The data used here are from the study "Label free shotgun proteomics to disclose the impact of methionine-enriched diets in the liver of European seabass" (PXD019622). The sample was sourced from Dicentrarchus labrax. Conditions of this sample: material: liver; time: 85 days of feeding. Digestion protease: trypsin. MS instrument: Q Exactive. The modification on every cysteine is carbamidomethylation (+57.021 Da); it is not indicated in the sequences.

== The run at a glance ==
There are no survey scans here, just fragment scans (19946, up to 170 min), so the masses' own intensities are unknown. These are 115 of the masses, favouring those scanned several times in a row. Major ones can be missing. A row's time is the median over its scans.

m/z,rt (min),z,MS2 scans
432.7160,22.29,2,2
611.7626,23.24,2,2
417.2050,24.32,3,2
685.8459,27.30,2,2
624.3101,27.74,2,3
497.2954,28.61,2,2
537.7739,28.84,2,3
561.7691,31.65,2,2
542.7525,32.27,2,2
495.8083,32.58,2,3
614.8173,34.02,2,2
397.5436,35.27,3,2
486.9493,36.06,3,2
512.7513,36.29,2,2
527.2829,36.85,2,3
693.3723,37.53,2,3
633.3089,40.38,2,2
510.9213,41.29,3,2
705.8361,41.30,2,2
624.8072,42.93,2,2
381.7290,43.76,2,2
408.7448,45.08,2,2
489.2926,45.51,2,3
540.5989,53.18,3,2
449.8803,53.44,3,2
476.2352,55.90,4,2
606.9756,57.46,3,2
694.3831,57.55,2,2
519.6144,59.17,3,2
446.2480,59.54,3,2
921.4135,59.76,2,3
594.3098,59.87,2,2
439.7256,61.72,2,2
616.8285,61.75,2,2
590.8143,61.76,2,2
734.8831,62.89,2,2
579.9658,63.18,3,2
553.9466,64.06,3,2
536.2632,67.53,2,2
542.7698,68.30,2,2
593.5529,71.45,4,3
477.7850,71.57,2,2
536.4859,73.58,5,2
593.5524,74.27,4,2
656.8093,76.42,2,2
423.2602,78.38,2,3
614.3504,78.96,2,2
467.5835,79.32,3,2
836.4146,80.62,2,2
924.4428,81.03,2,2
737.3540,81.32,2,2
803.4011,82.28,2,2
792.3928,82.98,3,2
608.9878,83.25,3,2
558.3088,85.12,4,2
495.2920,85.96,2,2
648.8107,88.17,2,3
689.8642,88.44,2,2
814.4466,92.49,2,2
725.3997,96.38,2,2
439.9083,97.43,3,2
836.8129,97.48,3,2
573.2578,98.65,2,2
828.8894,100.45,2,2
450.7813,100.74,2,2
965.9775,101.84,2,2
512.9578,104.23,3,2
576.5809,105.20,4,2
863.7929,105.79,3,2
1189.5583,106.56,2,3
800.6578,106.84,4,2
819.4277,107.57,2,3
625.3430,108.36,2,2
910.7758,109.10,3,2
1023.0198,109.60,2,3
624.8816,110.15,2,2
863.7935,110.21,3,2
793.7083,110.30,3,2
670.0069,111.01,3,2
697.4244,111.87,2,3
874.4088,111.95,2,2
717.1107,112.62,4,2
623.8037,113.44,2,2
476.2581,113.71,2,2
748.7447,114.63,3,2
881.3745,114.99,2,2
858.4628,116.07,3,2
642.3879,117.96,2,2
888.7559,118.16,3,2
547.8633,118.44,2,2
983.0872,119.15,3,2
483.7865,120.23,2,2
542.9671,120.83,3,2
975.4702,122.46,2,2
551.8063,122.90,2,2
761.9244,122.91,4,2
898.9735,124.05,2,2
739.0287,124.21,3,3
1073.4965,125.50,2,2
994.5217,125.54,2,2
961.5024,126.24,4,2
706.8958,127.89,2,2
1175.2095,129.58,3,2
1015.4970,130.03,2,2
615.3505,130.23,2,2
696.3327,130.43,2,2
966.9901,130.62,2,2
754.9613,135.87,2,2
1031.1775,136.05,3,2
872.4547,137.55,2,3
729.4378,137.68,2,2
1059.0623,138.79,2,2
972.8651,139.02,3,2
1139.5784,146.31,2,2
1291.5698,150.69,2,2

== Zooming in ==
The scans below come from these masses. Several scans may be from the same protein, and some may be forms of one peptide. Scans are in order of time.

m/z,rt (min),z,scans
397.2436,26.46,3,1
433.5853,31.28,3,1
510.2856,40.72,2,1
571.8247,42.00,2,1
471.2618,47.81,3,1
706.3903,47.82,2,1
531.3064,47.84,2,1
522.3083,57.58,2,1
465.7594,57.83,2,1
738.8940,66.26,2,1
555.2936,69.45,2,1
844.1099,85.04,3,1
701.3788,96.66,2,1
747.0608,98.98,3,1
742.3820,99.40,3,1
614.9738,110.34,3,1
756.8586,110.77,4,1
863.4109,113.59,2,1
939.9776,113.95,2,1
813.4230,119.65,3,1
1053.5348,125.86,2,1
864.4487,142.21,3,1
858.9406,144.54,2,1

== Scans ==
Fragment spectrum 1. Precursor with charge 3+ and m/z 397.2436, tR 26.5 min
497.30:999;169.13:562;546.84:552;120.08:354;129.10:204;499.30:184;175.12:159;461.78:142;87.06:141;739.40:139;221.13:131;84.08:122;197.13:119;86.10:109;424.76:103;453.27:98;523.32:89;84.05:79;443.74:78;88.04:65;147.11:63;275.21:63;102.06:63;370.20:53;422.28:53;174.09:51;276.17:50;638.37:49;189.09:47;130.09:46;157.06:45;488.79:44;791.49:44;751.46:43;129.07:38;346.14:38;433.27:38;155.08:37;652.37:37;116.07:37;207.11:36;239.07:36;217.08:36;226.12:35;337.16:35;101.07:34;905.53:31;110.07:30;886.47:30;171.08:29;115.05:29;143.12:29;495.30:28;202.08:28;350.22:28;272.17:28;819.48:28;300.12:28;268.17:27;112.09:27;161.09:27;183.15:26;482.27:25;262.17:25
Peptide call: PVAGPLRPQVR
ID confidence: secure
Alternatives: none
From: 60S ribosomal protein L13 (rpl13, A0A8C4HSP9)
Annotation:
497.30:999 (y9(2+));169.13:562 (a2);546.84:552 (y10(2+));120.08:354 (n/a);129.10:204 (n/a);499.30:184 (y4);175.12:159 (y1);461.78:142 (y8(2+));87.06:141 (n/a);739.40:139 (n/a);221.13:131 (n/a);84.08:122 (n/a);197.13:119 (b2);86.10:109 (L/I immonium);424.76:103 (y7-NH3(2+));453.27:98 (y8-NH3(2+));523.32:89 (n/a);84.05:79 (Q-NH3 immonium);443.74:78 (n/a);88.04:65 (n/a);147.11:63 (n/a);275.21:63 (n/a);102.06:63 (n/a);370.20:53 (n/a);422.28:53 (n/a);174.09:51 (n/a);276.17:50 (n/a);638.37:49 (y5-NH3);189.09:47 (n/a);130.09:46 (n/a);157.06:45 (n/a);488.79:44 (y9-NH3(2+));791.49:44 (n/a);751.46:43 (y6-NH3);129.07:38 (int AG);346.14:38 (n/a);433.27:38 (y7(2+));155.08:37 (int GP);652.37:37 (n/a);116.07:37 (n/a);207.11:36 (n/a);239.07:36 (n/a);217.08:36 (n/a);226.12:35 (int PQ);337.16:35 (n/a);101.07:34 (Q immonium);905.53:31 (y8-NH3);110.07:30 (n/a);886.47:30 (n/a);171.08:29 (n/a);115.05:29 (n/a);143.12:29 (n/a);495.30:28 (int LRPQ);202.08:28 (n/a);350.22:28 (n/a);272.17:28 (n/a);819.48:28 (n/a);300.12:28 (n/a);268.17:27 (b3);112.09:27 (R-NH3 immonium);161.09:27 (n/a);183.15:26 (n/a);482.27:25 (y4-NH3);262.17:25 (n/a)

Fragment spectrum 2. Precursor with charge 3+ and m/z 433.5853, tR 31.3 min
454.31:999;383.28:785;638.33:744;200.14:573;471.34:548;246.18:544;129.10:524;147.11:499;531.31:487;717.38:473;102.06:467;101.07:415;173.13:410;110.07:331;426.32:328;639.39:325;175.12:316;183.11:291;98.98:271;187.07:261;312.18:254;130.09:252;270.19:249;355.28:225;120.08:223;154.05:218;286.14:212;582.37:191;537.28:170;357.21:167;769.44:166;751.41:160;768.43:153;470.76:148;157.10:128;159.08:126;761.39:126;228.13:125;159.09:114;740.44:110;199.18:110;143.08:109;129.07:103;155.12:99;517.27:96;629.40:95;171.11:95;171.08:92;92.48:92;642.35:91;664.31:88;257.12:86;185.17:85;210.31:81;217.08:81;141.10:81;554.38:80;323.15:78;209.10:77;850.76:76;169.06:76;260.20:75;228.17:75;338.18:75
Peptide call: RLLAQGEVGEVK
ID confidence: secure
Alternatives: none
From: Trans-1,2-dihydrobenzene-1,2-diol dehydrogenase (dhdh.2, A0A8P4K8B3)
Annotation:
454.31:999 (b4);383.28:785 (b3);638.33:744 (n/a);200.14:573 (n/a);471.34:548 (n/a);246.18:544 (y2);129.10:524 (y1-H2O);147.11:499 (y1);531.31:487 (y5);717.38:473 (y7);102.06:467 (E immonium);101.07:415 (Q immonium);173.13:410 (n/a);110.07:331 (n/a);426.32:328 (a4);639.39:325 (b6);175.12:316 (n/a);183.11:291 (n/a);98.98:271 (n/a);187.07:261 (n/a);312.18:254 (n/a);130.09:252 (y1-NH3);270.19:249 (b2);355.28:225 (a3);120.08:223 (n/a);154.05:218 (n/a);286.14:212 (int GEV);582.37:191 (b5);537.28:170 (n/a);357.21:167 (y3-H2O);769.44:166 (n/a);751.41:160 (b7-NH3);768.43:153 (b7);470.76:148 (n/a);157.10:128 (n/a);159.08:126 (n/a);761.39:126 (n/a);228.13:125 (n/a);159.09:114 (n/a);740.44:110 (n/a);199.18:110 (n/a);143.08:109 (n/a);129.07:103 (n/a);155.12:99 (n/a);517.27:96 (n/a);629.40:95 (n/a);171.11:95 (n/a);171.08:92 (n/a);92.48:92 (n/a);642.35:91 (y6-H2O);664.31:88 (n/a);257.12:86 (int AQG);185.17:85 (n/a);210.31:81 (n/a);217.08:81 (n/a);141.10:81 (n/a);554.38:80 (a5);323.15:78 (n/a);209.10:77 (n/a);850.76:76 (n/a);169.06:76 (n/a);260.20:75 (n/a);228.17:75 (y2-H2O);338.18:75 (n/a)

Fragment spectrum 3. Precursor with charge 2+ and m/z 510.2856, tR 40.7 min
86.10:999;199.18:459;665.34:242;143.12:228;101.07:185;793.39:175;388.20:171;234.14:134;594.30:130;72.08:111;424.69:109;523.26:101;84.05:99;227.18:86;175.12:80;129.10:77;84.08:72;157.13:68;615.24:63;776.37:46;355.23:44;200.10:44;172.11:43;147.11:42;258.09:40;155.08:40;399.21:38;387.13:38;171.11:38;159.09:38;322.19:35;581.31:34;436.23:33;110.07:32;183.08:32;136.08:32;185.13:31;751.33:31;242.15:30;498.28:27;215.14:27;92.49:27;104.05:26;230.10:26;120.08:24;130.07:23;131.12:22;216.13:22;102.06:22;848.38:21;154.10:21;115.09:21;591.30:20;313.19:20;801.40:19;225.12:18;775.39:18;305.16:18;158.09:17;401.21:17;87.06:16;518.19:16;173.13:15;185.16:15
Peptide call: LIQAASNFR
ID confidence: secure
Alternatives: none
From: Mannose-P-dolichol utilization defect 1 protein homolog (mpdu1b, A0A8P4G5K1)
Annotation:
86.10:999 (L/I immonium);199.18:459 (a2);665.34:242 (y6);143.12:228 (n/a);101.07:185 (Q immonium);793.39:175 (y7);388.20:171 (y7-H2O(2+));234.14:134 (n/a);594.30:130 (y5);72.08:111 (n/a);424.69:109 (n/a);523.26:101 (y4);84.05:99 (Q-NH3 immonium);227.18:86 (b2);175.12:80 (y1);129.10:77 (n/a);84.08:72 (n/a);157.13:68 (n/a);615.24:63 (n/a);776.37:46 (y7-NH3);355.23:44 (b3);200.10:44 (int QA);172.11:43 (int QA-CO);147.11:42 (n/a);258.09:40 (n/a);155.08:40 (n/a);399.21:38 (n/a);387.13:38 (n/a);171.11:38 (n/a);159.09:38 (n/a);322.19:35 (y2);581.31:34 (n/a);436.23:33 (y3);110.07:32 (n/a);183.08:32 (n/a);136.08:32 (n/a);185.13:31 (n/a);751.33:31 (n/a);242.15:30 (int IQ);498.28:27 (n/a);215.14:27 (n/a);92.49:27 (n/a);104.05:26 (n/a);230.10:26 (n/a);120.08:24 (F immonium);130.07:23 (n/a);131.12:22 (n/a);216.13:22 (n/a);102.06:22 (n/a);848.38:21 (n/a);154.10:21 (n/a);115.09:21 (n/a);591.30:20 (n/a);313.19:20 (n/a);801.40:19 (n/a);225.12:18 (n/a);775.39:18 (y7-H2O);305.16:18 (y2-NH3);158.09:17 (y1-NH3);401.21:17 (n/a);87.06:16 (N immonium);518.19:16 (n/a);173.13:15 (n/a);185.16:15 (n/a)
Probable second peptide in the scan: LAQSSGWGVM(+15.99)VSHR [z=3] - b2 (185.13), b3 (313.19), y3 (399.21), y4 (498.28), y7 (801.40)

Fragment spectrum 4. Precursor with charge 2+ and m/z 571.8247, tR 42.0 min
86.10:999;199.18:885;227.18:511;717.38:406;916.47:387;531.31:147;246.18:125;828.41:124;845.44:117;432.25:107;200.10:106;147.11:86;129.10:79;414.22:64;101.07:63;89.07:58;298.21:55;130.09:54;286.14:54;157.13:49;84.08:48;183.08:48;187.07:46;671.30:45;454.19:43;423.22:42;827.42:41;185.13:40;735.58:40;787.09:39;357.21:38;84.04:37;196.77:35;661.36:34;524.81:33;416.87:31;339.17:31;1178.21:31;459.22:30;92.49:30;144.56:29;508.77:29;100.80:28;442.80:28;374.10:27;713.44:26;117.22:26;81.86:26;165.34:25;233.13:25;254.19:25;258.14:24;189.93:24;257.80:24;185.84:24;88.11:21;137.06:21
Relative to scan 2, the neutral mass is about 156.10 Da lighter. Shared peaks include that scan's y1, y2, y5 and y7. Moved by the same mass: scan 2's b3 to 227.18 (b2 here), b4 to 298.21 (b3 here).
Peptide call: LLAQGEVGEVK
ID confidence: secure
Alternatives: none
From: Trans-1,2-dihydrobenzene-1,2-diol dehydrogenase (dhdh.2, A0A8P4K8B3)
Annotation:
86.10:999 (L/I immonium);199.18:885 (a2);227.18:511 (b2);717.38:406 (y7);916.47:387 (y9);531.31:147 (y5);246.18:125 (y2);828.41:124 (y8-NH3);845.44:117 (y8);432.25:107 (y4);200.10:106 (int AQ);147.11:86 (y1);129.10:79 (y1-H2O);414.22:64 (y8-H2O(2+));101.07:63 (Q immonium);89.07:58 (n/a);298.21:55 (b3);130.09:54 (y1-NH3);286.14:54 (int GEV);157.13:49 (int LA-CO);84.08:48 (K-NH3 immonium);183.08:48 (n/a);187.07:46 (int GE);671.30:45 (n/a);454.19:43 (n/a);423.22:42 (y8(2+));827.42:41 (y8-H2O);185.13:40 (int LA);735.58:40 (n/a);787.09:39 (n/a);357.21:38 (y3-H2O);84.04:37 (E-H2O immonium);196.77:35 (n/a);661.36:34 (n/a);524.81:33 (n/a);416.87:31 (n/a);339.17:31 (n/a);1178.21:31 (n/a);459.22:30 (n/a);92.49:30 (n/a);144.56:29 (n/a);508.77:29 (n/a);100.80:28 (n/a);442.80:28 (n/a);374.10:27 (n/a);713.44:26 (n/a);117.22:26 (n/a);81.86:26 (n/a);165.34:25 (n/a);233.13:25 (n/a);254.19:25 (n/a);258.14:24 (n/a);189.93:24 (n/a);257.80:24 (n/a);185.84:24 (n/a);88.11:21 (n/a);137.06:21 (n/a)

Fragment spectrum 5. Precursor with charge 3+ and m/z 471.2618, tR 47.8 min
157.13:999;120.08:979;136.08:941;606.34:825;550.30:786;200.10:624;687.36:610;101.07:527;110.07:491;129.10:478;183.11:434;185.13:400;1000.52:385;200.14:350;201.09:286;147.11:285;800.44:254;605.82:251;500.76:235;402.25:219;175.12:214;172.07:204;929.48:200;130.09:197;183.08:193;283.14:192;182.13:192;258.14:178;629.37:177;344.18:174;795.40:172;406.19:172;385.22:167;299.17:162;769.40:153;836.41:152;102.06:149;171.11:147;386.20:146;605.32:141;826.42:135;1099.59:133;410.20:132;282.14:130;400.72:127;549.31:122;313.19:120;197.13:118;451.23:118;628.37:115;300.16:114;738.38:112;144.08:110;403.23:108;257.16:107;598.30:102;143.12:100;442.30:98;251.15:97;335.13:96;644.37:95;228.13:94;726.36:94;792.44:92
Peptide call: LAQVAEIHFQQK
ID confidence: secure
Alternatives: none
From: Erlin-1 (erlin1, A0A8C4DJ37)
Annotation:
157.13:999 (a2);120.08:979 (F immonium);136.08:941 (n/a);606.34:825 (n/a);550.30:786 (y4);200.10:624 (int AQ);687.36:610 (y5);101.07:527 (Q immonium);110.07:491 (H immonium);129.10:478 (y1-H2O);183.11:434 (n/a);185.13:400 (b2);1000.52:385 (y8);200.14:350 (int QV-CO);201.09:286 (int AE);147.11:285 (y1);800.44:254 (y6);605.82:251 (y10-NH3(2+));500.76:235 (y8(2+));402.25:219 (n/a);175.12:214 (n/a);172.07:204 (n/a);929.48:200 (y7);130.09:197 (y1-NH3);183.08:193 (int AE-H2O);283.14:192 (n/a);182.13:192 (n/a);258.14:178 (y2-NH3);629.37:177 (n/a);344.18:174 (y5(2+));795.40:172 (n/a);406.19:172 (n/a);385.22:167 (y3-H2O);299.17:162 (int AQV);769.40:153 (n/a);836.41:152 (n/a);102.06:149 (E immonium);171.11:147 (int VA);386.20:146 (y3-NH3);605.32:141 (y10-H2O(2+));826.42:135 (n/a);1099.59:133 (y9);410.20:132 (n/a);282.14:130 (int VAE-H2O);400.72:127 (y6(2+));549.31:122 (n/a);313.19:120 (b3);197.13:118 (n/a);451.23:118 (int AEIH);628.37:115 (n/a);300.16:114 (int VAE);738.38:112 (n/a);144.08:110 (n/a);403.23:108 (y3);257.16:107 (y2-H2O);598.30:102 (n/a);143.12:100 (int VA-CO);442.30:98 (n/a);251.15:97 (int IH);335.13:96 (n/a);644.37:95 (n/a);228.13:94 (int QV);726.36:94 (n/a);792.44:92 (n/a)

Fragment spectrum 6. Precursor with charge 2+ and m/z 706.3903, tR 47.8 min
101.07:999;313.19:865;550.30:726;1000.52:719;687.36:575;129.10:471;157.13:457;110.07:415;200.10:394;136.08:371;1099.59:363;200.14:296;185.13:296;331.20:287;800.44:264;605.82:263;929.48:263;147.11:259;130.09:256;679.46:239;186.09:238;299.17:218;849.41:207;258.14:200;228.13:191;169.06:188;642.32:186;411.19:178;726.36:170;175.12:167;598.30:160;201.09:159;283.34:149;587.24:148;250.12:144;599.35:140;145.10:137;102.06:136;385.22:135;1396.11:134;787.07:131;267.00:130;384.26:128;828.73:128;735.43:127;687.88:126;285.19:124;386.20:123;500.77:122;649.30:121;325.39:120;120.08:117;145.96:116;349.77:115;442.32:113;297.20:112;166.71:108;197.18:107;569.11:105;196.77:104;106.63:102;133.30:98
The same neutral mass as scan 5, at another charge and at about the same time. Recurring here: scan 5's y1, y4, y5, y6, y7, y8, y8(2+) and y9.
Peptide call: LAQVAEIHFQQK
ID confidence: secure
Alternatives: none
From: Erlin-1 (erlin1, A0A8C4DJ37)
Annotation:
101.07:999 (Q immonium);313.19:865 (b3);550.30:726 (y4);1000.52:719 (y8);687.36:575 (y5);129.10:471 (y1-H2O);157.13:457 (a2);110.07:415 (H immonium);200.10:394 (int AQ);136.08:371 (n/a);1099.59:363 (y9);200.14:296 (int QV-CO);185.13:296 (b2);331.20:287 (n/a);800.44:264 (y6);605.82:263 (y10-NH3(2+));929.48:263 (y7);147.11:259 (y1);130.09:256 (y1-NH3);679.46:239 (n/a);186.09:238 (n/a);299.17:218 (int AQV);849.41:207 (n/a);258.14:200 (y2-NH3);228.13:191 (int QV);169.06:188 (n/a);642.32:186 (n/a);411.19:178 (n/a);726.36:170 (n/a);175.12:167 (n/a);598.30:160 (n/a);201.09:159 (int AE);283.34:149 (n/a);587.24:148 (n/a);250.12:144 (n/a);599.35:140 (n/a);145.10:137 (n/a);102.06:136 (E immonium);385.22:135 (y3-H2O);1396.11:134 (n/a);787.07:131 (n/a);267.00:130 (n/a);384.26:128 (n/a);828.73:128 (n/a);735.43:127 (n/a);687.88:126 (n/a);285.19:124 (a3);386.20:123 (y3-NH3);500.77:122 (y8(2+));649.30:121 (n/a);325.39:120 (n/a);120.08:117 (F immonium);145.96:116 (n/a);349.77:115 (n/a);442.32:113 (n/a);297.20:112 (n/a);166.71:108 (n/a);197.18:107 (n/a);569.11:105 (n/a);196.77:104 (n/a);106.63:102 (n/a);133.30:98 (n/a)

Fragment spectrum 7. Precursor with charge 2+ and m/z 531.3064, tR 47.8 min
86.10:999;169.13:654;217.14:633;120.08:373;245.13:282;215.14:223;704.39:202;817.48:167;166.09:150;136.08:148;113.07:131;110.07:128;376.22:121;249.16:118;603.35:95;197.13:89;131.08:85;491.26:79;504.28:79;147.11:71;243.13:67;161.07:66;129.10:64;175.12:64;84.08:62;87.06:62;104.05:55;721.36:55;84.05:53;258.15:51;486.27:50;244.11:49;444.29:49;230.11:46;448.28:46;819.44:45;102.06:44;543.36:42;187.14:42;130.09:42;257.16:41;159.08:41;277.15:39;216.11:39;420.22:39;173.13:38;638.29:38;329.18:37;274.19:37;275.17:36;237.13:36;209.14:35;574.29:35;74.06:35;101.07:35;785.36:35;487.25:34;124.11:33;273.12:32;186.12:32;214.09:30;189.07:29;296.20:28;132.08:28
Peptide call: LMITVQTQK
ID confidence: secure
Alternatives: none
From: Erlin-1 (erlin1, A0A8C4DJ37)
Annotation:
86.10:999 (L/I immonium);169.13:654 (n/a);217.14:633 (a2);120.08:373 (n/a);245.13:282 (b2);215.14:223 (int IT);704.39:202 (y6);817.48:167 (y7);166.09:150 (n/a);136.08:148 (n/a);113.07:131 (n/a);110.07:128 (n/a);376.22:121 (y3);249.16:118 (n/a);603.35:95 (y5);197.13:89 (int IT-H2O);131.08:85 (n/a);491.26:79 (n/a);504.28:79 (y4);147.11:71 (y1);243.13:67 (n/a);161.07:66 (n/a);129.10:64 (y1-H2O);175.12:64 (n/a);84.08:62 (K-NH3 immonium);87.06:62 (n/a);104.05:55 (M immonium);721.36:55 (n/a);84.05:53 (Q-NH3 immonium);258.15:51 (y2-NH3);486.27:50 (y4-H2O);244.11:49 (n/a);444.29:49 (n/a);230.11:46 (int QT);448.28:46 (n/a);819.44:45 (n/a);102.06:44 (n/a);543.36:42 (n/a);187.14:42 (int IT-CO);130.09:42 (y1-NH3);257.16:41 (y2-H2O);159.08:41 (n/a);277.15:39 (n/a);216.11:39 (n/a);420.22:39 (n/a);173.13:38 (n/a);638.29:38 (n/a);329.18:37 (int TVQ);274.19:37 (n/a);275.17:36 (y2);237.13:36 (n/a);209.14:35 (n/a);574.29:35 (n/a);74.06:35 (T immonium);101.07:35 (Q immonium);785.36:35 (n/a);487.25:34 (y4-NH3);124.11:33 (n/a);273.12:32 (n/a);186.12:32 (n/a);214.09:30 (n/a);189.07:29 (n/a);296.20:28 (n/a);132.08:28 (n/a)

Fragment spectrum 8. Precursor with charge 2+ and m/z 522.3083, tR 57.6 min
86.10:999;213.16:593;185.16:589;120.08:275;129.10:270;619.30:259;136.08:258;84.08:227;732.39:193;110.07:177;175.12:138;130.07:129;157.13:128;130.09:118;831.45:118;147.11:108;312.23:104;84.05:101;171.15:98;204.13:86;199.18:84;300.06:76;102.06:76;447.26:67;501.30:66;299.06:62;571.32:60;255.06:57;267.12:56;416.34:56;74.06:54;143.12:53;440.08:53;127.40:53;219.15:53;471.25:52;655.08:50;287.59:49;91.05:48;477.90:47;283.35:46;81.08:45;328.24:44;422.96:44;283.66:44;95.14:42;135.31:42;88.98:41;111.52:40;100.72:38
Peptide call: VLVIGDSGVGK
ID confidence: probable
Alternatives: VLVLGDSGVGK - outside chance
From: a variant or close relative of Ras-related protein Rab-14 (LOC127360064, A0A8P4KE37)
Annotation, taking the likeliest candidate:
86.10:999 (L/I immonium);213.16:593 (b2);185.16:589 (a2);120.08:275 (n/a);129.10:270 (y1-H2O);619.30:259 (y7);136.08:258 (n/a);84.08:227 (K-NH3 immonium);732.39:193 (y8);110.07:177 (n/a);175.12:138 (n/a);130.07:129 (n/a);157.13:128 (n/a);130.09:118 (y1-NH3);831.45:118 (y9);147.11:108 (y1);312.23:104 (b3);84.05:101 (n/a);171.15:98 (n/a);204.13:86 (y2);199.18:84 (n/a);300.06:76 (n/a);102.06:76 (n/a);447.26:67 (y5);501.30:66 (n/a);299.06:62 (n/a);571.32:60 (n/a);255.06:57 (n/a);267.12:56 (n/a);416.34:56 (n/a);74.06:54 (n/a);143.12:53 (n/a);440.08:53 (n/a);127.40:53 (n/a);219.15:53 (n/a);471.25:52 (n/a);655.08:50 (n/a);287.59:49 (n/a);91.05:48 (n/a);477.90:47 (n/a);283.35:46 (n/a);81.08:45 (n/a);328.24:44 (n/a);422.96:44 (n/a);283.66:44 (n/a);95.14:42 (n/a);135.31:42 (n/a);88.98:41 (n/a);111.52:40 (n/a);100.72:38 (n/a)

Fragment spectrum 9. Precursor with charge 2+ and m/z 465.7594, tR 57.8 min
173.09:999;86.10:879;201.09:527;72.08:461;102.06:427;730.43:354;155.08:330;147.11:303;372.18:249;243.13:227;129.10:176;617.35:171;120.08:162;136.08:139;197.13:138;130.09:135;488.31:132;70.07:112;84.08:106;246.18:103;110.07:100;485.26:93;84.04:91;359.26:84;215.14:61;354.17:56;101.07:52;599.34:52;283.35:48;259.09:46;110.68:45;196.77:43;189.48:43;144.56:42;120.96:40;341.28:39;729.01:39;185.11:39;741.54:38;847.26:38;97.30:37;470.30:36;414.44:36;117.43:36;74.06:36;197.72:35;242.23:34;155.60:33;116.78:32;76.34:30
Peptide call: AELEELVK
ID confidence: secure
Alternatives: none
From: NAD-dependent protein deacetylase (sirt2, A0A8C4I2M0)
Annotation:
173.09:999 (a2);86.10:879 (L/I immonium);201.09:527 (b2);72.08:461 (V immonium);102.06:427 (E immonium);730.43:354 (y6);155.08:330 (n/a);147.11:303 (y1);372.18:249 (int ELE);243.13:227 (int EL);129.10:176 (y1-H2O);617.35:171 (y5);120.08:162 (n/a);136.08:139 (n/a);197.13:138 (n/a);130.09:135 (y1-NH3);488.31:132 (y4);70.07:112 (n/a);84.08:106 (K-NH3 immonium);246.18:103 (y2);110.07:100 (n/a);485.26:93 (int LEEL);84.04:91 (E-H2O immonium);359.26:84 (y3);215.14:61 (int EL-CO);354.17:56 (int ELE-H2O);101.07:52 (n/a);599.34:52 (y5-H2O);283.35:48 (n/a);259.09:46 (int EE);110.68:45 (n/a);196.77:43 (n/a);189.48:43 (n/a);144.56:42 (n/a);120.96:40 (n/a);341.28:39 (n/a);729.01:39 (n/a);185.11:39 (n/a);741.54:38 (n/a);847.26:38 (n/a);97.30:37 (n/a);470.30:36 (y4-H2O);414.44:36 (n/a);117.43:36 (n/a);74.06:36 (n/a);197.72:35 (n/a);242.23:34 (n/a);155.60:33 (n/a);116.78:32 (n/a);76.34:30 (n/a)

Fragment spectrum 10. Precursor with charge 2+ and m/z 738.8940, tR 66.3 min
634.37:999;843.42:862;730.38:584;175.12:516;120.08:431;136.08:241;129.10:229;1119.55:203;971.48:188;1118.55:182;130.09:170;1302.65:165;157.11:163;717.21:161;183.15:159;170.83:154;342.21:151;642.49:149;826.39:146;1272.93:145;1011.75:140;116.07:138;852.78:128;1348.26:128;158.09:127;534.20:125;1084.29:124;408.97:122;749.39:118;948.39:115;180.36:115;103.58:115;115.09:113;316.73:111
Peptide call: RISEIEDGAFLAR
ID confidence: probable
Alternatives: none
From: Erlin-1 (erlin1, A0A8C4DJ37)
Annotation:
634.37:999 (y6);843.42:862 (b7);730.38:584 (prec-NH3(2+));175.12:516 (y1);120.08:431 (F immonium);136.08:241 (n/a);129.10:229 (n/a);1119.55:203 (b10 M+1);971.48:188 (b9);1118.55:182 (b10);130.09:170 (n/a);1302.65:165 (b12);157.11:163 (y1-H2O);717.21:161 (n/a);183.15:159 (n/a);170.83:154 (n/a);342.21:151 (y3-NH3);642.49:149 (n/a);826.39:146 (b7-NH3);1272.93:145 (n/a);1011.75:140 (n/a);116.07:138 (n/a);852.78:128 (n/a);1348.26:128 (n/a);158.09:127 (y1-NH3);534.20:125 (n/a);1084.29:124 (n/a);408.97:122 (n/a);749.39:118 (y7);948.39:115 (n/a);180.36:115 (n/a);103.58:115 (n/a);115.09:113 (n/a);316.73:111 (n/a)

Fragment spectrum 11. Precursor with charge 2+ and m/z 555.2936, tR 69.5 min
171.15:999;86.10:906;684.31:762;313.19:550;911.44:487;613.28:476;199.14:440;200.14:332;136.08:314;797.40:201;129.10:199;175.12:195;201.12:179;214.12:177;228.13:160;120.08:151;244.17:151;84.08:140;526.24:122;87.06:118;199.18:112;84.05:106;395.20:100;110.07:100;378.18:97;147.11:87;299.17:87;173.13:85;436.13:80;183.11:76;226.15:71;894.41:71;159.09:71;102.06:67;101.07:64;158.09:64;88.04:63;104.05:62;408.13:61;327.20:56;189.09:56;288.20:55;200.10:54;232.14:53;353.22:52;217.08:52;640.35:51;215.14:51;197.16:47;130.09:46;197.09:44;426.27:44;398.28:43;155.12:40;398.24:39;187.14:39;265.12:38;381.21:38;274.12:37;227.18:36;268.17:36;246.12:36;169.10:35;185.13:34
Peptide call: VVNLASMYGR
ID confidence: secure
Alternatives: none
From: 'D-beta-hydroxybutyrate dehydrogenase, mitochondrial ' (BDH1, E6ZIX0)
Annotation:
171.15:999 (a2);86.10:906 (L/I immonium);684.31:762 (y6);313.19:550 (b3);911.44:487 (y8);613.28:476 (y5);199.14:440 (b2);200.14:332 (int NL-CO);136.08:314 (Y immonium);797.40:201 (y7);129.10:199 (n/a);175.12:195 (y1);201.12:179 (n/a);214.12:177 (int VN);228.13:160 (int NL);120.08:151 (n/a);244.17:151 (n/a);84.08:140 (n/a);526.24:122 (y4);87.06:118 (N immonium);199.18:112 (n/a);84.05:106 (n/a);395.20:100 (y3);110.07:100 (n/a);378.18:97 (y3-NH3);147.11:87 (n/a);299.17:87 (int NLA);173.13:85 (n/a);436.13:80 (n/a);183.11:76 (n/a);226.15:71 (n/a);894.41:71 (y8-NH3);159.09:71 (n/a);102.06:67 (n/a);101.07:64 (n/a);158.09:64 (y1-NH3);88.04:63 (n/a);104.05:62 (M immonium);408.13:61 (n/a);327.20:56 (int VNL);189.09:56 (n/a);288.20:55 (n/a);200.10:54 (n/a);232.14:53 (y2);353.22:52 (n/a);217.08:52 (n/a);640.35:51 (n/a);215.14:51 (n/a);197.16:47 (n/a);130.09:46 (n/a);197.09:44 (n/a);426.27:44 (b4);398.28:43 (a4);155.12:40 (n/a);398.24:39 (int VNLA);187.14:39 (n/a);265.12:38 (n/a);381.21:38 (n/a);274.12:37 (n/a);227.18:36 (n/a);268.17:36 (n/a);246.12:36 (n/a);169.10:35 (n/a);185.13:34 (int LA)

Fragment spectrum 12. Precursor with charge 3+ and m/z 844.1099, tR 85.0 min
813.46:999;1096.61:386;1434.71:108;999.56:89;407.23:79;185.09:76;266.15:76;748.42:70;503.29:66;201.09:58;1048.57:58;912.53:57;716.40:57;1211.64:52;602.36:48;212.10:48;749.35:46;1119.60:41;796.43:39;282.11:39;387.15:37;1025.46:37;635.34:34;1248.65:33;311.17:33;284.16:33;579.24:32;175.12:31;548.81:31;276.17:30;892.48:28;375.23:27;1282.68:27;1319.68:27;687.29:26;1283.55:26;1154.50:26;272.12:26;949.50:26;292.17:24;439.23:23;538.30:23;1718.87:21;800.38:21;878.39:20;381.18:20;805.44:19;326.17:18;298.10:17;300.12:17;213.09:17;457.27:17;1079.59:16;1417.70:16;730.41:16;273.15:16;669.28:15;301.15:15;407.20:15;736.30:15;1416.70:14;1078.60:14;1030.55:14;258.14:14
Peptide call: YKETLLGSGVAEADPSVPNVQVTR
ID confidence: secure
Alternatives: none
From: Rho GDP-dissociation inhibitor 1 (A0A8P4G2K6)
Annotation:
813.46:999 (y7);1096.61:386 (y10);1434.71:108 (b14);999.56:89 (y9);407.23:79 (y7(2+));185.09:76 (int PS);266.15:76 (int PSV-H2O);748.42:70 (b6);503.29:66 (y4);201.09:58 (int AE);1048.57:58 (b10);912.53:57 (y8);716.40:57 (y6);1211.64:52 (y11);602.36:48 (y5);212.10:48 (int PN);749.35:46 (n/a);1119.60:41 (b11);796.43:39 (y7-NH3);282.11:39 (int DPS-H2O);387.15:37 (int AEAD);1025.46:37 (n/a);635.34:34 (b5);1248.65:33 (b12);311.17:33 (int VPN);284.16:33 (int PSV);579.24:32 (n/a);175.12:31 (y1);548.81:31 (y10(2+));276.17:30 (y2);892.48:28 (b8);375.23:27 (y3);1282.68:27 (y12);1319.68:27 (b13);687.29:26 (n/a);1283.55:26 (n/a);1154.50:26 (n/a);272.12:26 (int AEA);949.50:26 (b9);292.17:24 (b2);439.23:23 (int PNVQ);538.30:23 (int PNVQV);1718.87:21 (n/a);800.38:21 (n/a);878.39:20 (n/a);381.18:20 (n/a);805.44:19 (b7);326.17:18 (n/a);298.10:17 (n/a);300.12:17 (int DPS);213.09:17 (int DP);457.27:17 (int ETLL);1079.59:16 (y10-NH3);1417.70:16 (b14-H2O M+1);730.41:16 (b6-H2O);273.15:16 (n/a);669.28:15 (n/a);301.15:15 (int GSGV);407.20:15 (n/a);736.30:15 (n/a);1416.70:14 (b14-H2O);1078.60:14 (y10-H2O);1030.55:14 (b10-H2O);258.14:14 (int KE)

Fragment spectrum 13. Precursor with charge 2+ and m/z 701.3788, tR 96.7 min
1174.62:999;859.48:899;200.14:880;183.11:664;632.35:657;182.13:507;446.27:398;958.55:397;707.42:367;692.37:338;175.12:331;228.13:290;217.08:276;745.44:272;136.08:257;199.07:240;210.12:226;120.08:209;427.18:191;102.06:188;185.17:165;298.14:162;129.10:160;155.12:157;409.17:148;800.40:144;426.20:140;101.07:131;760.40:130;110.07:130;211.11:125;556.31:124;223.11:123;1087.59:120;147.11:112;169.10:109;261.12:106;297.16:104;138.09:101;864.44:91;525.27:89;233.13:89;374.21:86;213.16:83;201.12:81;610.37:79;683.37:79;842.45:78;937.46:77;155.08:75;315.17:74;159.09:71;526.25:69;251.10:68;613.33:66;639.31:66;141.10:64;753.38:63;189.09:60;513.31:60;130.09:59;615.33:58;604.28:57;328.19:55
Peptide call: QVSEVNLWGTIR
ID confidence: secure
Alternatives: none
From: 'D-beta-hydroxybutyrate dehydrogenase, mitochondrial ' (BDH1, E6ZIX0)
Annotation:
1174.62:999 (y10);859.48:899 (y7);200.14:880 (a2);183.11:664 (n/a);632.35:657 (y5);182.13:507 (n/a);446.27:398 (y4);958.55:397 (y8);707.42:367 (n/a);692.37:338 (prec-H2O(2+));175.12:331 (y1);228.13:290 (b2);217.08:276 (int SE);745.44:272 (y6);136.08:257 (n/a);199.07:240 (int SE-H2O);210.12:226 (b2-H2O);120.08:209 (n/a);427.18:191 (b4-NH3);102.06:188 (E immonium);185.17:165 (n/a);298.14:162 (b3-NH3);129.10:160 (n/a);155.12:157 (n/a);409.17:148 (n/a);800.40:144 (n/a);426.20:140 (b4-H2O);101.07:131 (a1);760.40:130 (n/a);110.07:130 (n/a);211.11:125 (b2-NH3);556.31:124 (n/a);223.11:123 (n/a);1087.59:120 (y9);147.11:112 (n/a);169.10:109 (n/a);261.12:106 (n/a);297.16:104 (b3-H2O);138.09:101 (n/a);864.44:91 (n/a);525.27:89 (b5-H2O);233.13:89 (n/a);374.21:86 (n/a);213.16:83 (n/a);201.12:81 (n/a);610.37:79 (n/a);683.37:79 (n/a);842.45:78 (y7-NH3);937.46:77 (n/a);155.08:75 (n/a);315.17:74 (b3);159.09:71 (W immonium);526.25:69 (b5-NH3);251.10:68 (n/a);613.33:66 (n/a);639.31:66 (b6-H2O);141.10:64 (n/a);753.38:63 (b7-NH3);189.09:60 (int SE-CO);513.31:60 (n/a);130.09:59 (n/a);615.33:58 (y5-NH3);604.28:57 (n/a);328.19:55 (n/a)

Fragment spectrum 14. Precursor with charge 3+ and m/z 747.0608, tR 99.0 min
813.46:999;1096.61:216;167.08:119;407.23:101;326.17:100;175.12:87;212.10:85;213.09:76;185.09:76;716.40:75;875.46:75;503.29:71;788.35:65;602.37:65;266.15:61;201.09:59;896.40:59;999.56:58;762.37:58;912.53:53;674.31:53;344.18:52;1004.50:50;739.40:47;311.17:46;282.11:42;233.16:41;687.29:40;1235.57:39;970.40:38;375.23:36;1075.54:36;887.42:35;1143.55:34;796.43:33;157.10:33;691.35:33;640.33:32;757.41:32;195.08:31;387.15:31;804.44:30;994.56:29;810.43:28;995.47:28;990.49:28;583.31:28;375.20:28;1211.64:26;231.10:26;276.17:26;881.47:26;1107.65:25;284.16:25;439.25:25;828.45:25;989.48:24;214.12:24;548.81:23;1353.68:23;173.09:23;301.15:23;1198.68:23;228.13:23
Against scan 12, the neutral mass is about 291.15 Da lighter. Recurring here: scan 12's y6, y7, y7(2+), y8, y9, y10, y10(2+) and y11. Moved by the same mass: that scan's b10 to 757.41 (b8 here), b11 to 828.45 (b9 here), b14 to 1143.55 (b12 here).
Peptide call: ETLLGSGVAEADPSVPNVQVTR
ID confidence: secure
Alternatives: none
From: Rho GDP-dissociation inhibitor 1 (A0A8P4G2K6)
Annotation:
813.46:999 (y7);1096.61:216 (y10);167.08:119 (int PS-H2O);407.23:101 (y7(2+));326.17:100 (b3-H2O);175.12:87 (y1);212.10:85 (int PN);213.09:76 (b2-H2O);185.09:76 (int PS);716.40:75 (y6);875.46:75 (n/a);503.29:71 (y4);788.35:65 (n/a);602.37:65 (y5);266.15:61 (int PSV-H2O);201.09:59 (int AE);896.40:59 (n/a);999.56:58 (y9);762.37:58 (n/a);912.53:53 (y8);674.31:53 (n/a);344.18:52 (b3);1004.50:50 (n/a);739.40:47 (b8-H2O);311.17:46 (int VPN);282.11:42 (n/a);233.16:41 (n/a);687.29:40 (n/a);1235.57:39 (n/a);970.40:38 (n/a);375.23:36 (y3);1075.54:36 (n/a);887.42:35 (n/a);1143.55:34 (b12);796.43:33 (y7-NH3);157.10:33 (int GV);691.35:33 (n/a);640.33:32 (b7-H2O);757.41:32 (b8);195.08:31 (n/a);387.15:31 (int AEAD);804.44:30 (n/a);994.56:29 (n/a);810.43:28 (b9-H2O);995.47:28 (n/a);990.49:28 (n/a);583.31:28 (b6-H2O);375.20:28 (n/a);1211.64:26 (y11);231.10:26 (b2);276.17:26 (y2);881.47:26 (n/a);1107.65:25 (n/a);284.16:25 (int PSV);439.25:25 (b4-H2O);828.45:25 (b9);989.48:24 (n/a);214.12:24 (int NV);548.81:23 (y10(2+));1353.68:23 (n/a);173.09:23 (int AE-CO);301.15:23 (int GSGV);1198.68:23 (n/a);228.13:23 (int VQ)
Probable second peptide in the scan: GHPLGATGLAQCAELCWQLR [z=3] - b8 (691.35), y5 (762.37), b9 (804.44), y7 (1004.50), y8 (1075.54), y9 (1235.57)

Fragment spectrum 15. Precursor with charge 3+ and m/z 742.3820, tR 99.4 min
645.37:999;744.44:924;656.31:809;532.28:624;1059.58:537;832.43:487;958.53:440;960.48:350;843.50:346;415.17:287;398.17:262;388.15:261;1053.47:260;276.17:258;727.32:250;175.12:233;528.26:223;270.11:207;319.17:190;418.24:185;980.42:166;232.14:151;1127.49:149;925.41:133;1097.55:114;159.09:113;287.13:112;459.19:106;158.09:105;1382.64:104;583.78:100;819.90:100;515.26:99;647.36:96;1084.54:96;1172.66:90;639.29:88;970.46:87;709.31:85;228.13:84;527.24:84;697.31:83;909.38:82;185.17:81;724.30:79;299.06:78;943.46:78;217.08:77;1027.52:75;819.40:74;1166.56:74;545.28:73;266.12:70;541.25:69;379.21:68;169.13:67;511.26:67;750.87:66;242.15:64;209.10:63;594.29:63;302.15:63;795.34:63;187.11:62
Peptide call: YNHLQPGDQLTDVVLNVSGR
ID confidence: secure
Alternatives: none
From: Lysine--tRNA ligase (kars1, A0A8C4HTZ6)
Annotation:
645.37:999 (y6);744.44:924 (y7);656.31:809 (b5);532.28:624 (y5);1059.58:537 (y10);832.43:487 (n/a);958.53:440 (y9);960.48:350 (n/a);843.50:346 (y8);415.17:287 (b3);398.17:262 (int QPGD);388.15:261 (n/a);1053.47:260 (b9);276.17:258 (n/a);727.32:250 (n/a);175.12:233 (y1);528.26:223 (b4);270.11:207 (int PGD);319.17:190 (y3);418.24:185 (y4);980.42:166 (n/a);232.14:151 (y2);1127.49:149 (n/a);925.41:133 (b8);1097.55:114 (n/a);159.09:113 (n/a);287.13:112 (n/a);459.19:106 (n/a);158.09:105 (y1-NH3);1382.64:104 (b12);583.78:100 (b10(2+));819.90:100 (n/a);515.26:99 (y5-NH3);647.36:96 (n/a);1084.54:96 (n/a);1172.66:90 (y11);639.29:88 (b5-NH3);970.46:87 (n/a);709.31:85 (n/a);228.13:84 (int LN);527.24:84 (b9(2+));697.31:83 (n/a);909.38:82 (n/a);185.17:81 (n/a);724.30:79 (n/a);299.06:78 (n/a);943.46:78 (n/a);217.08:77 (int TD);1027.52:75 (n/a);819.40:74 (n/a);1166.56:74 (b10);545.28:73 (n/a);266.12:70 (n/a);541.25:69 (n/a);379.21:68 (int HLQ);169.13:67 (n/a);511.26:67 (n/a);750.87:66 (n/a);242.15:64 (int LQ);209.10:63 (n/a);594.29:63 (n/a);302.15:63 (y3-NH3);795.34:63 (n/a);187.11:62 (int VS)

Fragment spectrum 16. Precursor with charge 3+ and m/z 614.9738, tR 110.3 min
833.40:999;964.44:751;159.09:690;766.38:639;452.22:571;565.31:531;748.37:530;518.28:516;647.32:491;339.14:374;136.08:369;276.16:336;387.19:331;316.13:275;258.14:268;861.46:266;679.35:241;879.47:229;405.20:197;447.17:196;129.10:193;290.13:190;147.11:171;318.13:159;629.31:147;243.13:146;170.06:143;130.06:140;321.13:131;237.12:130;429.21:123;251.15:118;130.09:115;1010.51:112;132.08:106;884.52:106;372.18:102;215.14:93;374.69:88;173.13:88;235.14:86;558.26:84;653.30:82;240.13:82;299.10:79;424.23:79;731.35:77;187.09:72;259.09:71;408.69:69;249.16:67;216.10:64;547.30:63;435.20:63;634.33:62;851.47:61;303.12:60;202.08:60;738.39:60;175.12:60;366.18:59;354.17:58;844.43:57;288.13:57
Peptide call: NSHLINSLMWELEEK
ID confidence: secure
Alternatives: none
From: Eukaryotic translation initiation factor 3 subunit H (EIF3H, A0A8C4I728)
Annotation:
833.40:999 (y6);964.44:751 (y7);159.09:690 (W immonium);766.38:639 (b7);452.22:571 (b4);565.31:531 (b5);748.37:530 (b7-H2O);518.28:516 (y4);647.32:491 (y5);339.14:374 (b3);136.08:369 (n/a);276.16:336 (y2);387.19:331 (y3-H2O);316.13:275 (int WE);258.14:268 (y2-H2O);861.46:266 (b8-H2O);679.35:241 (b6);879.47:229 (b8);405.20:197 (y3);447.17:196 (int MWE);129.10:193 (y1-H2O);290.13:190 (int MW-CO);147.11:171 (y1);318.13:159 (int MW);629.31:147 (y5-H2O);243.13:146 (int EL);170.06:143 (n/a);130.06:140 (n/a);321.13:131 (b3-H2O);237.12:130 (n/a);429.21:123 (int WEL);251.15:118 (int HL);130.09:115 (y1-NH3);1010.51:112 (b9);132.08:106 (n/a);884.52:106 (n/a);372.18:102 (int ELE);215.14:93 (int EL-CO);374.69:88 (b7-H2O(2+));173.13:88 (n/a);235.14:86 (n/a);558.26:84 (int WELE);653.30:82 (n/a);240.13:82 (n/a);299.10:79 (n/a);424.23:79 (a4);731.35:77 (n/a);187.09:72 (n/a);259.09:71 (int EE);408.69:69 (y6-NH3(2+));249.16:67 (n/a);216.10:64 (n/a);547.30:63 (b5-H2O);435.20:63 (b4-NH3);634.33:62 (n/a);851.47:61 (a8);303.12:60 (n/a);202.08:60 (b2);738.39:60 (a7);175.12:60 (n/a);366.18:59 (n/a);354.17:58 (int ELE-H2O);844.43:57 (n/a);288.13:57 (int WE-CO)

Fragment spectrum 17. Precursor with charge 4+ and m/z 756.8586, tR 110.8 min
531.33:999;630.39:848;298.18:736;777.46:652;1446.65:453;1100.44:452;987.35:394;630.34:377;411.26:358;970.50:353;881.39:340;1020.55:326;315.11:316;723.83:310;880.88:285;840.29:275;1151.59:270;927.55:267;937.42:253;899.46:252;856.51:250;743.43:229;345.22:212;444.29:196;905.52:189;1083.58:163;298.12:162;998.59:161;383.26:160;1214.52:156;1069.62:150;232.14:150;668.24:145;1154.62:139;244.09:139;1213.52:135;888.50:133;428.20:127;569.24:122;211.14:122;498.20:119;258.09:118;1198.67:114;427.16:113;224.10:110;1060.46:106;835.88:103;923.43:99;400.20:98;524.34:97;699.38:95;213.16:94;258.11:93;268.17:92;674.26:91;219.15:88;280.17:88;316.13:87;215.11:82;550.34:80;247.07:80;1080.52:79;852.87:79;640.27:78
Peptide call: AVACQQAEHTHGGVPCGIMDQFVSVLGR
ID confidence: probable
Alternatives: none
From: Galactokinase (galk1, A0A8P4G563)
Annotation:
531.33:999 (y5);630.39:848 (y6);298.18:736 (n/a);777.46:652 (y7);1446.65:453 (b14);1100.44:452 (n/a);987.35:394 (n/a);630.34:377 (n/a);411.26:358 (n/a);970.50:353 (n/a);881.39:340 (b17(2+) M+1);1020.55:326 (y9);315.11:316 (int PCG);723.83:310 (b14(2+));880.88:285 (b17(2+));840.29:275 (n/a);1151.59:270 (y10);927.55:267 (n/a);937.42:253 (b18(2+));899.46:252 (n/a);856.51:250 (n/a);743.43:229 (n/a);345.22:212 (y3);444.29:196 (y4);905.52:189 (y8);1083.58:163 (n/a);298.12:162 (n/a);998.59:161 (n/a);383.26:160 (n/a);1214.52:156 (n/a);1069.62:150 (n/a);232.14:150 (y2);668.24:145 (n/a);1154.62:139 (n/a);244.09:139 (n/a);1213.52:135 (n/a);888.50:133 (y8-NH3);428.20:127 (int PCGI);569.24:122 (n/a);211.14:122 (n/a);498.20:119 (n/a);258.09:118 (n/a);1198.67:114 (n/a);427.16:113 (n/a);224.10:110 (n/a);1060.46:106 (b20(2+));835.88:103 (n/a);923.43:99 (n/a);400.20:98 (n/a);524.34:97 (n/a);699.38:95 (n/a);213.16:94 (n/a);258.11:93 (n/a);268.17:92 (n/a);674.26:91 (int PCGIMD);219.15:88 (n/a);280.17:88 (n/a);316.13:87 (n/a);215.11:82 (y2-NH3);550.34:80 (n/a);247.07:80 (n/a);1080.52:79 (n/a);852.87:79 (n/a);640.27:78 (n/a)
Probable second peptide in the scan: TAGEALASFDYIVR [z=2] - y4 (550.34), y7 (899.46), y8 (970.50), y9 (1083.58), y10 (1154.62)

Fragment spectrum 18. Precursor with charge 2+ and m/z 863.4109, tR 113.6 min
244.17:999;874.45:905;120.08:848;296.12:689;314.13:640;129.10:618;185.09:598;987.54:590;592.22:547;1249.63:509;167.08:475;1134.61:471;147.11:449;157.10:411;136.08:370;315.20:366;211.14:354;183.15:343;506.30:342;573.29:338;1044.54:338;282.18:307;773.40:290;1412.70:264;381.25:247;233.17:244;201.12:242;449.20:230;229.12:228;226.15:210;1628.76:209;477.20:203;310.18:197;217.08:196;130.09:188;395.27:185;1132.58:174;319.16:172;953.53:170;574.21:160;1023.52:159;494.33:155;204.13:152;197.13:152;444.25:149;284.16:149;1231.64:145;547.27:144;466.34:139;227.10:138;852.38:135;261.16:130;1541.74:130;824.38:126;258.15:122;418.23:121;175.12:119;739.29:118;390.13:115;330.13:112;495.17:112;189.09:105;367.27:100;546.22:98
Peptide call: PSEYDFLTTVEEAPK
ID confidence: secure
Alternatives: none
From: Rho GDP-dissociation inhibitor 1 (A0A8P4G2K6)
Annotation:
244.17:999 (y2);874.45:905 (y8);120.08:848 (F immonium);296.12:689 (b3-H2O);314.13:640 (b3);129.10:618 (y1-H2O);185.09:598 (b2);987.54:590 (y9);592.22:547 (b5);1249.63:509 (y11);167.08:475 (b2-H2O);1134.61:471 (y10);147.11:449 (y1);157.10:411 (a2);136.08:370 (Y immonium);315.20:366 (y3);211.14:354 (n/a);183.15:343 (n/a);506.30:342 (n/a);573.29:338 (y5);1044.54:338 (n/a);282.18:307 (n/a);773.40:290 (y7);1412.70:264 (y12);381.25:247 (n/a);233.17:244 (int FL-CO);201.12:242 (int TV);449.20:230 (a4);229.12:228 (int VE);226.15:210 (y2-H2O);1628.76:209 (y14);477.20:203 (b4);310.18:197 (n/a);217.08:196 (int SE);130.09:188 (y1-NH3);395.27:185 (n/a);1132.58:174 (n/a);319.16:172 (n/a);953.53:170 (n/a);574.21:160 (b5-H2O);1023.52:159 (n/a);494.33:155 (n/a);204.13:152 (n/a);197.13:152 (n/a);444.25:149 (y4);284.16:149 (n/a);1231.64:145 (n/a);547.27:144 (n/a);466.34:139 (n/a);227.10:138 (n/a);852.38:135 (b7);261.16:130 (int FL);1541.74:130 (y13);824.38:126 (a7);258.15:122 (n/a);418.23:121 (n/a);175.12:119 (n/a);739.29:118 (b6);390.13:115 (n/a);330.13:112 (int EEA);495.17:112 (int SEYD);189.09:105 (int SE-CO);367.27:100 (n/a);546.22:98 (n/a)

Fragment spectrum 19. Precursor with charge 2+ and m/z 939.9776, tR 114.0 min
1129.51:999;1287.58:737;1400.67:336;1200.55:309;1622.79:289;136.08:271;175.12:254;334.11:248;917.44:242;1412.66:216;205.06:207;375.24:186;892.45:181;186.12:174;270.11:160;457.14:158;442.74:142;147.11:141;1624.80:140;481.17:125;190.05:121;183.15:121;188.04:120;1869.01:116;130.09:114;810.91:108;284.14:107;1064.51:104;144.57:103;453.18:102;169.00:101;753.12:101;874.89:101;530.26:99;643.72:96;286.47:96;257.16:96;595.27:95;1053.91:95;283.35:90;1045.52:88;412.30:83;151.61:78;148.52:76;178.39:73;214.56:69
Peptide call: no confident match

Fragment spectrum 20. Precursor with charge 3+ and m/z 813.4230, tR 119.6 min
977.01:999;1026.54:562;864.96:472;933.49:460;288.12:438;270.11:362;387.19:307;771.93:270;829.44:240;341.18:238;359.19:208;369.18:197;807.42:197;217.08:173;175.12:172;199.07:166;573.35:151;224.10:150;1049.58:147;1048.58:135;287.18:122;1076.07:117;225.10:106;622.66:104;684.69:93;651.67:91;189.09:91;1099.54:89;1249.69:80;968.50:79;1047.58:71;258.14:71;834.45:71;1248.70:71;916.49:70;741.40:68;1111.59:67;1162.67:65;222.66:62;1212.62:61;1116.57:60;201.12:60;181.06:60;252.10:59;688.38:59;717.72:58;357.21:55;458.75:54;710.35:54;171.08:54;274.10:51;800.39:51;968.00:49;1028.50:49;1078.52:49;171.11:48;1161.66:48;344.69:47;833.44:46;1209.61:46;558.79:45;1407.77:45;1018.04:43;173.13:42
Peptide call: ESAVVSHADSLLLAEVEDEIRR
ID confidence: secure
Alternatives: none
From: Trans-1,2-dihydrobenzene-1,2-diol dehydrogenase (dhdh.2, A0A8P4K8B3)
Annotation:
977.01:999 (y17(2+));1026.54:562 (y18(2+));864.96:472 (y15(2+));933.49:460 (y16(2+));288.12:438 (b3);270.11:362 (b3-H2O);387.19:307 (b4);771.93:270 (y13(2+));829.44:240 (y14(2+));341.18:238 (n/a);359.19:208 (a4);369.18:197 (b4-H2O);807.42:197 (prec-H2O(3+));217.08:173 (b2);175.12:172 (y1);199.07:166 (b2-H2O);573.35:151 (y4);224.10:150 (n/a);1049.58:147 (n/a);1048.58:135 (n/a);287.18:122 (y4(2+));1076.07:117 (y19(2+));225.10:106 (int SH);622.66:104 (n/a);684.69:93 (n/a);651.67:91 (n/a);189.09:91 (a2);1099.54:89 (y9-NH3);1249.69:80 (n/a);968.50:79 (y17-NH3(2+));1047.58:71 (n/a);258.14:71 (int SAV);834.45:71 (n/a);1248.70:71 (n/a);916.49:70 (y7);741.40:68 (y20(3+));1111.59:67 (y20(2+));1162.67:65 (n/a);222.66:62 (y3(2+));1212.62:61 (y10-NH3);1116.57:60 (y9);201.12:60 (int SL);181.06:60 (n/a);252.10:59 (n/a);688.38:59 (y5);717.72:58 (y19(3+));357.21:55 (int SAVV);458.75:54 (y7(2+));710.35:54 (b7);171.08:54 (n/a);274.10:51 (int ADS);800.39:51 (y6-NH3);968.00:49 (y17-H2O(2+));1028.50:49 (y8-NH3);1078.52:49 (b11-H2O);171.11:48 (int AV);1161.66:48 (n/a);344.69:47 (y5(2+));833.44:46 (n/a);1209.61:46 (b12);558.79:45 (y9(2+));1407.77:45 (n/a);1018.04:43 (y18-NH3(2+));173.13:42 (int SL-CO)

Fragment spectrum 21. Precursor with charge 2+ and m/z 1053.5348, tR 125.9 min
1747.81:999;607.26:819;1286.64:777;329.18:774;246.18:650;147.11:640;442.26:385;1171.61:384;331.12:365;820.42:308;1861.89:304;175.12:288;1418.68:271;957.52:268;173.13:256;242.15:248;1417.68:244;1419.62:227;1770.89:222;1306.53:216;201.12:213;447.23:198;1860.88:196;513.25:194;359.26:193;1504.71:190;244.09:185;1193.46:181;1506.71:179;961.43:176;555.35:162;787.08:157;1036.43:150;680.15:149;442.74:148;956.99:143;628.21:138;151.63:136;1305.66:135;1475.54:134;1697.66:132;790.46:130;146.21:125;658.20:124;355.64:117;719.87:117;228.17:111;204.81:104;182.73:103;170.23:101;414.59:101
Peptide call: SLQLLMDRVDDMSQDIVK
ID confidence: secure
Alternatives: none
From: Eukaryotic translation initiation factor 3 subunit H (EIF3H, A0A8C4I728)
Annotation:
1747.81:999 (b15);607.26:819 (n/a);1286.64:777 (b11);329.18:774 (b3);246.18:650 (y2);147.11:640 (y1);442.26:385 (b4);1171.61:384 (b10);331.12:365 (int SQD);820.42:308 (y7);1861.89:304 (b16 M+1);175.12:288 (n/a);1418.68:271 (b12 M+1);957.52:268 (b8);173.13:256 (a2);242.15:248 (int LQ);1417.68:244 (b12);1419.62:227 (n/a);1770.89:222 (n/a);1306.53:216 (n/a);201.12:213 (b2);447.23:198 (n/a);1860.88:196 (b16);513.25:194 (n/a);359.26:193 (y3);1504.71:190 (b13);244.09:185 (int QD);1193.46:181 (n/a);1506.71:179 (n/a);961.43:176 (n/a);555.35:162 (b5);787.08:157 (n/a);1036.43:150 (n/a);680.15:149 (n/a);442.74:148 (n/a);956.99:143 (n/a);628.21:138 (n/a);151.63:136 (n/a);1305.66:135 (n/a);1475.54:134 (n/a);1697.66:132 (n/a);790.46:130 (n/a);146.21:125 (n/a);658.20:124 (n/a);355.64:117 (n/a);719.87:117 (n/a);228.17:111 (y2-H2O);204.81:104 (n/a);182.73:103 (n/a);170.23:101 (n/a);414.59:101 (n/a)

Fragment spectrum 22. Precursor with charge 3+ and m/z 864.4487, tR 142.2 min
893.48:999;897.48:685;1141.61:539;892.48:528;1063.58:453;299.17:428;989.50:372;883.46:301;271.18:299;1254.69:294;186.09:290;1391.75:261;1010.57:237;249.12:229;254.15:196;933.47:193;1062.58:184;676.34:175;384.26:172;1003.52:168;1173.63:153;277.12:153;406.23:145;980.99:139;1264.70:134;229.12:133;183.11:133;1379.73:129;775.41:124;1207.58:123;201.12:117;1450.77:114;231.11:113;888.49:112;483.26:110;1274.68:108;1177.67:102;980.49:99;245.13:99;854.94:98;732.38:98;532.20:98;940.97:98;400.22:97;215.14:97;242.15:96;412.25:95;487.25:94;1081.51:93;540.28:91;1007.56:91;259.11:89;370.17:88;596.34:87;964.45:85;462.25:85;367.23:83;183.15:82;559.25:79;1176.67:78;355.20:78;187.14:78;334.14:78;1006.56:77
Peptide call: GGALLTTPN(+0.98)GPGYHIMLPFITTYR
ID confidence: probable
Alternatives: none
From: Erlin-1 (erlin1, A0A8C4DJ37)
Annotation:
893.48:999 (n/a);897.48:685 (y7);1141.61:539 (y9);892.48:528 (n/a);1063.58:453 (n/a);299.17:428 (b4);989.50:372 (y17(2+));883.46:301 (b10);271.18:299 (a4);1254.69:294 (y10);186.09:290 (b3);1391.75:261 (y11);1010.57:237 (y8);249.12:229 (n/a);254.15:196 (n/a);933.47:193 (n/a);1062.58:184 (n/a);676.34:175 (n/a);384.26:172 (a5);1003.52:168 (n/a);1173.63:153 (n/a);277.12:153 (n/a);406.23:145 (n/a);980.99:139 (y17-NH3(2+));1264.70:134 (n/a);229.12:133 (n/a);183.11:133 (n/a);1379.73:129 (n/a);775.41:124 (n/a);1207.58:123 (n/a);201.12:117 (n/a);1450.77:114 (n/a);231.11:113 (n/a);888.49:112 (n/a);483.26:110 (n/a);1274.68:108 (n/a);1177.67:102 (n/a);980.49:99 (n/a);245.13:99 (n/a);854.94:98 (y14(2+));732.38:98 (n/a);532.20:98 (n/a);940.97:98 (y16(2+));400.22:97 (n/a);215.14:97 (n/a);242.15:96 (int GAL);412.25:95 (b5);487.25:94 (n/a);1081.51:93 (n/a);540.28:91 (y4);1007.56:91 (n/a);259.11:89 (n/a);370.17:88 (n/a);596.34:87 (b7-H2O);964.45:85 (n/a);462.25:85 (n/a);367.23:83 (n/a);183.15:82 (n/a);559.25:79 (n/a);1176.67:78 (n/a);355.20:78 (n/a);187.14:78 (n/a);334.14:78 (n/a);1006.56:77 (n/a)

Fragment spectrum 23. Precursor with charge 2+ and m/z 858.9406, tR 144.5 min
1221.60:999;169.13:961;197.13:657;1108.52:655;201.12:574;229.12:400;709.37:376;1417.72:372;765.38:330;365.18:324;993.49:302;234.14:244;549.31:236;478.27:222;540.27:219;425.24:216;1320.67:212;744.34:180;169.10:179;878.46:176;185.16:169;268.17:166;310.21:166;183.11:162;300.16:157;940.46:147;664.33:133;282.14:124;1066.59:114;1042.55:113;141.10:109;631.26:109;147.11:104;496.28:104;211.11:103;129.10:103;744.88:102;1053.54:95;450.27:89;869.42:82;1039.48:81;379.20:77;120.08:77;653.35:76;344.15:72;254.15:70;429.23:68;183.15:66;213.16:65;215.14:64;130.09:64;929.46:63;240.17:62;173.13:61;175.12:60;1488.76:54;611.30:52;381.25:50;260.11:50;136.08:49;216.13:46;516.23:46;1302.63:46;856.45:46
Peptide call: EVAPVLDDITDAIMSK
ID confidence: secure
Alternatives: none
From: 'D-beta-hydroxybutyrate dehydrogenase, mitochondrial ' (BDH1, E6ZIX0)
Annotation:
1221.60:999 (y11);169.13:961 (int PV-CO);197.13:657 (int PV);1108.52:655 (y10);201.12:574 (a2);229.12:400 (b2);709.37:376 (y13(2+));1417.72:372 (y13);765.38:330 (y7);365.18:324 (y3);993.49:302 (y9);234.14:244 (y2);549.31:236 (y5);478.27:222 (y4);540.27:219 (int PVLDD);425.24:216 (int PVLD);1320.67:212 (y12);744.34:180 (n/a);169.10:179 (int AP);878.46:176 (y8);185.16:169 (int VL-CO);268.17:166 (int VAP);310.21:166 (int PVL);183.11:162 (n/a);300.16:157 (b3);940.46:147 (n/a);664.33:133 (y6);282.14:124 (b3-H2O);1066.59:114 (n/a);1042.55:113 (n/a);141.10:109 (int AP-CO);631.26:109 (n/a);147.11:104 (y1);496.28:104 (b5);211.11:103 (b2-H2O);129.10:103 (y1-H2O);744.88:102 (y14(2+));1053.54:95 (b10);450.27:89 (n/a);869.42:82 (n/a);1039.48:81 (n/a);379.20:77 (b4-H2O);120.08:77 (n/a);653.35:76 (int PVLDDI);344.15:72 (int LDD);254.15:70 (n/a);429.23:68 (n/a);183.15:66 (n/a);213.16:65 (int VL);215.14:64 (int IT);130.09:64 (y1-NH3);929.46:63 (n/a);240.17:62 (n/a);173.13:61 (n/a);175.12:60 (n/a);1488.76:54 (y14);611.30:52 (y11(2+));381.25:50 (int APVL);260.11:50 (n/a);136.08:49 (n/a);216.13:46 (y2-H2O);516.23:46 (n/a);1302.63:46 (n/a);856.45:46 (n/a)

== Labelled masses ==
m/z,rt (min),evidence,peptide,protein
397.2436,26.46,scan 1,PVAGPLRPQVR,rpl13
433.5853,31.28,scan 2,RLLAQGEVGEVK,dhdh.2
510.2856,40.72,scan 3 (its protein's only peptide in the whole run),LIQAASNFR,mpdu1b (rests on one peptide)
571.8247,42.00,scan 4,LLAQGEVGEVK,dhdh.2
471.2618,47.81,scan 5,LAQVAEIHFQQK,erlin1
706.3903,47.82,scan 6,LAQVAEIHFQQK,erlin1
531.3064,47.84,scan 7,LMITVQTQK,erlin1
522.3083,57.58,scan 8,VLVIGDSGVGK,a variant or close relative of Ras-related protein Rab-14 (A0A8P4KE37)
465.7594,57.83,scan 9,AELEELVK,sirt2
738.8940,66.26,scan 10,RISEIEDGAFLAR,erlin1
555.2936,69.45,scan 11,VVNLASMYGR,BDH1
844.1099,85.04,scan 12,YKETLLGSGVAEADPSVPNVQVTR,Rho GDP-dissociation inhibitor 1 (A0A8P4G2K6)
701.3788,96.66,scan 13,QVSEVNLWGTIR,BDH1
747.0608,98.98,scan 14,ETLLGSGVAEADPSVPNVQVTR,Rho GDP-dissociation inhibitor 1 (A0A8P4G2K6)
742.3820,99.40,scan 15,YNHLQPGDQLTDVVLNVSGR,kars1
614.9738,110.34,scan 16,NSHLINSLMWELEEK,EIF3H
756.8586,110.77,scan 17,AVACQQAEHTHGGVPCGIMDQFVSVLGR,galk1
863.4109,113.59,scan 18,PSEYDFLTTVEEAPK,Rho GDP-dissociation inhibitor 1 (A0A8P4G2K6)
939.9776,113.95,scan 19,not assigned,-
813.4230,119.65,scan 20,ESAVVSHADSLLLAEVEDEIRR,dhdh.2
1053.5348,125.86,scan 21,SLQLLMDRVDDMSQDIVK,EIF3H
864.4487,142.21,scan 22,GGALLTTPN(+0.98)GPGYHIMLPFITTYR,erlin1
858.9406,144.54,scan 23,EVAPVLDDITDAIMSK,BDH1

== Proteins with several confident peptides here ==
- Scans 2, 4 and 20: 3 peptides of Trans-1,2-dihydrobenzene-1,2-diol dehydrogenase (dhdh.2, A0A8P4K8B3). These scans cover residues 137-148 and 302-323 of its 334 residues.
- Scans 5, 6, 7, 10 and 22: 4 peptides of Erlin-1 (erlin1, A0A8C4DJ37). These scans cover residues 39-62, 195-203, 223-234 and 243-255 of its 406 residues.
- Scans 11, 13 and 23: 3 peptides of 'D-beta-hydroxybutyrate dehydrogenase, mitochondrial ' (BDH1, E6ZIX0). These scans cover residues 182-193, 209-218 and 313-328 of its 361 residues.
- Scans 12, 14 and 18: 3 peptides of Rho GDP-dissociation inhibitor 1 (A0A8P4G2K6). These scans cover residues 93-116 and 195-209 of its 246 residues.
- Scans 16 and 21: 2 peptides of Eukaryotic translation initiation factor 3 subunit H (EIF3H, A0A8C4I728). These scans cover residues 197-211 and 232-249 of its 341 residues.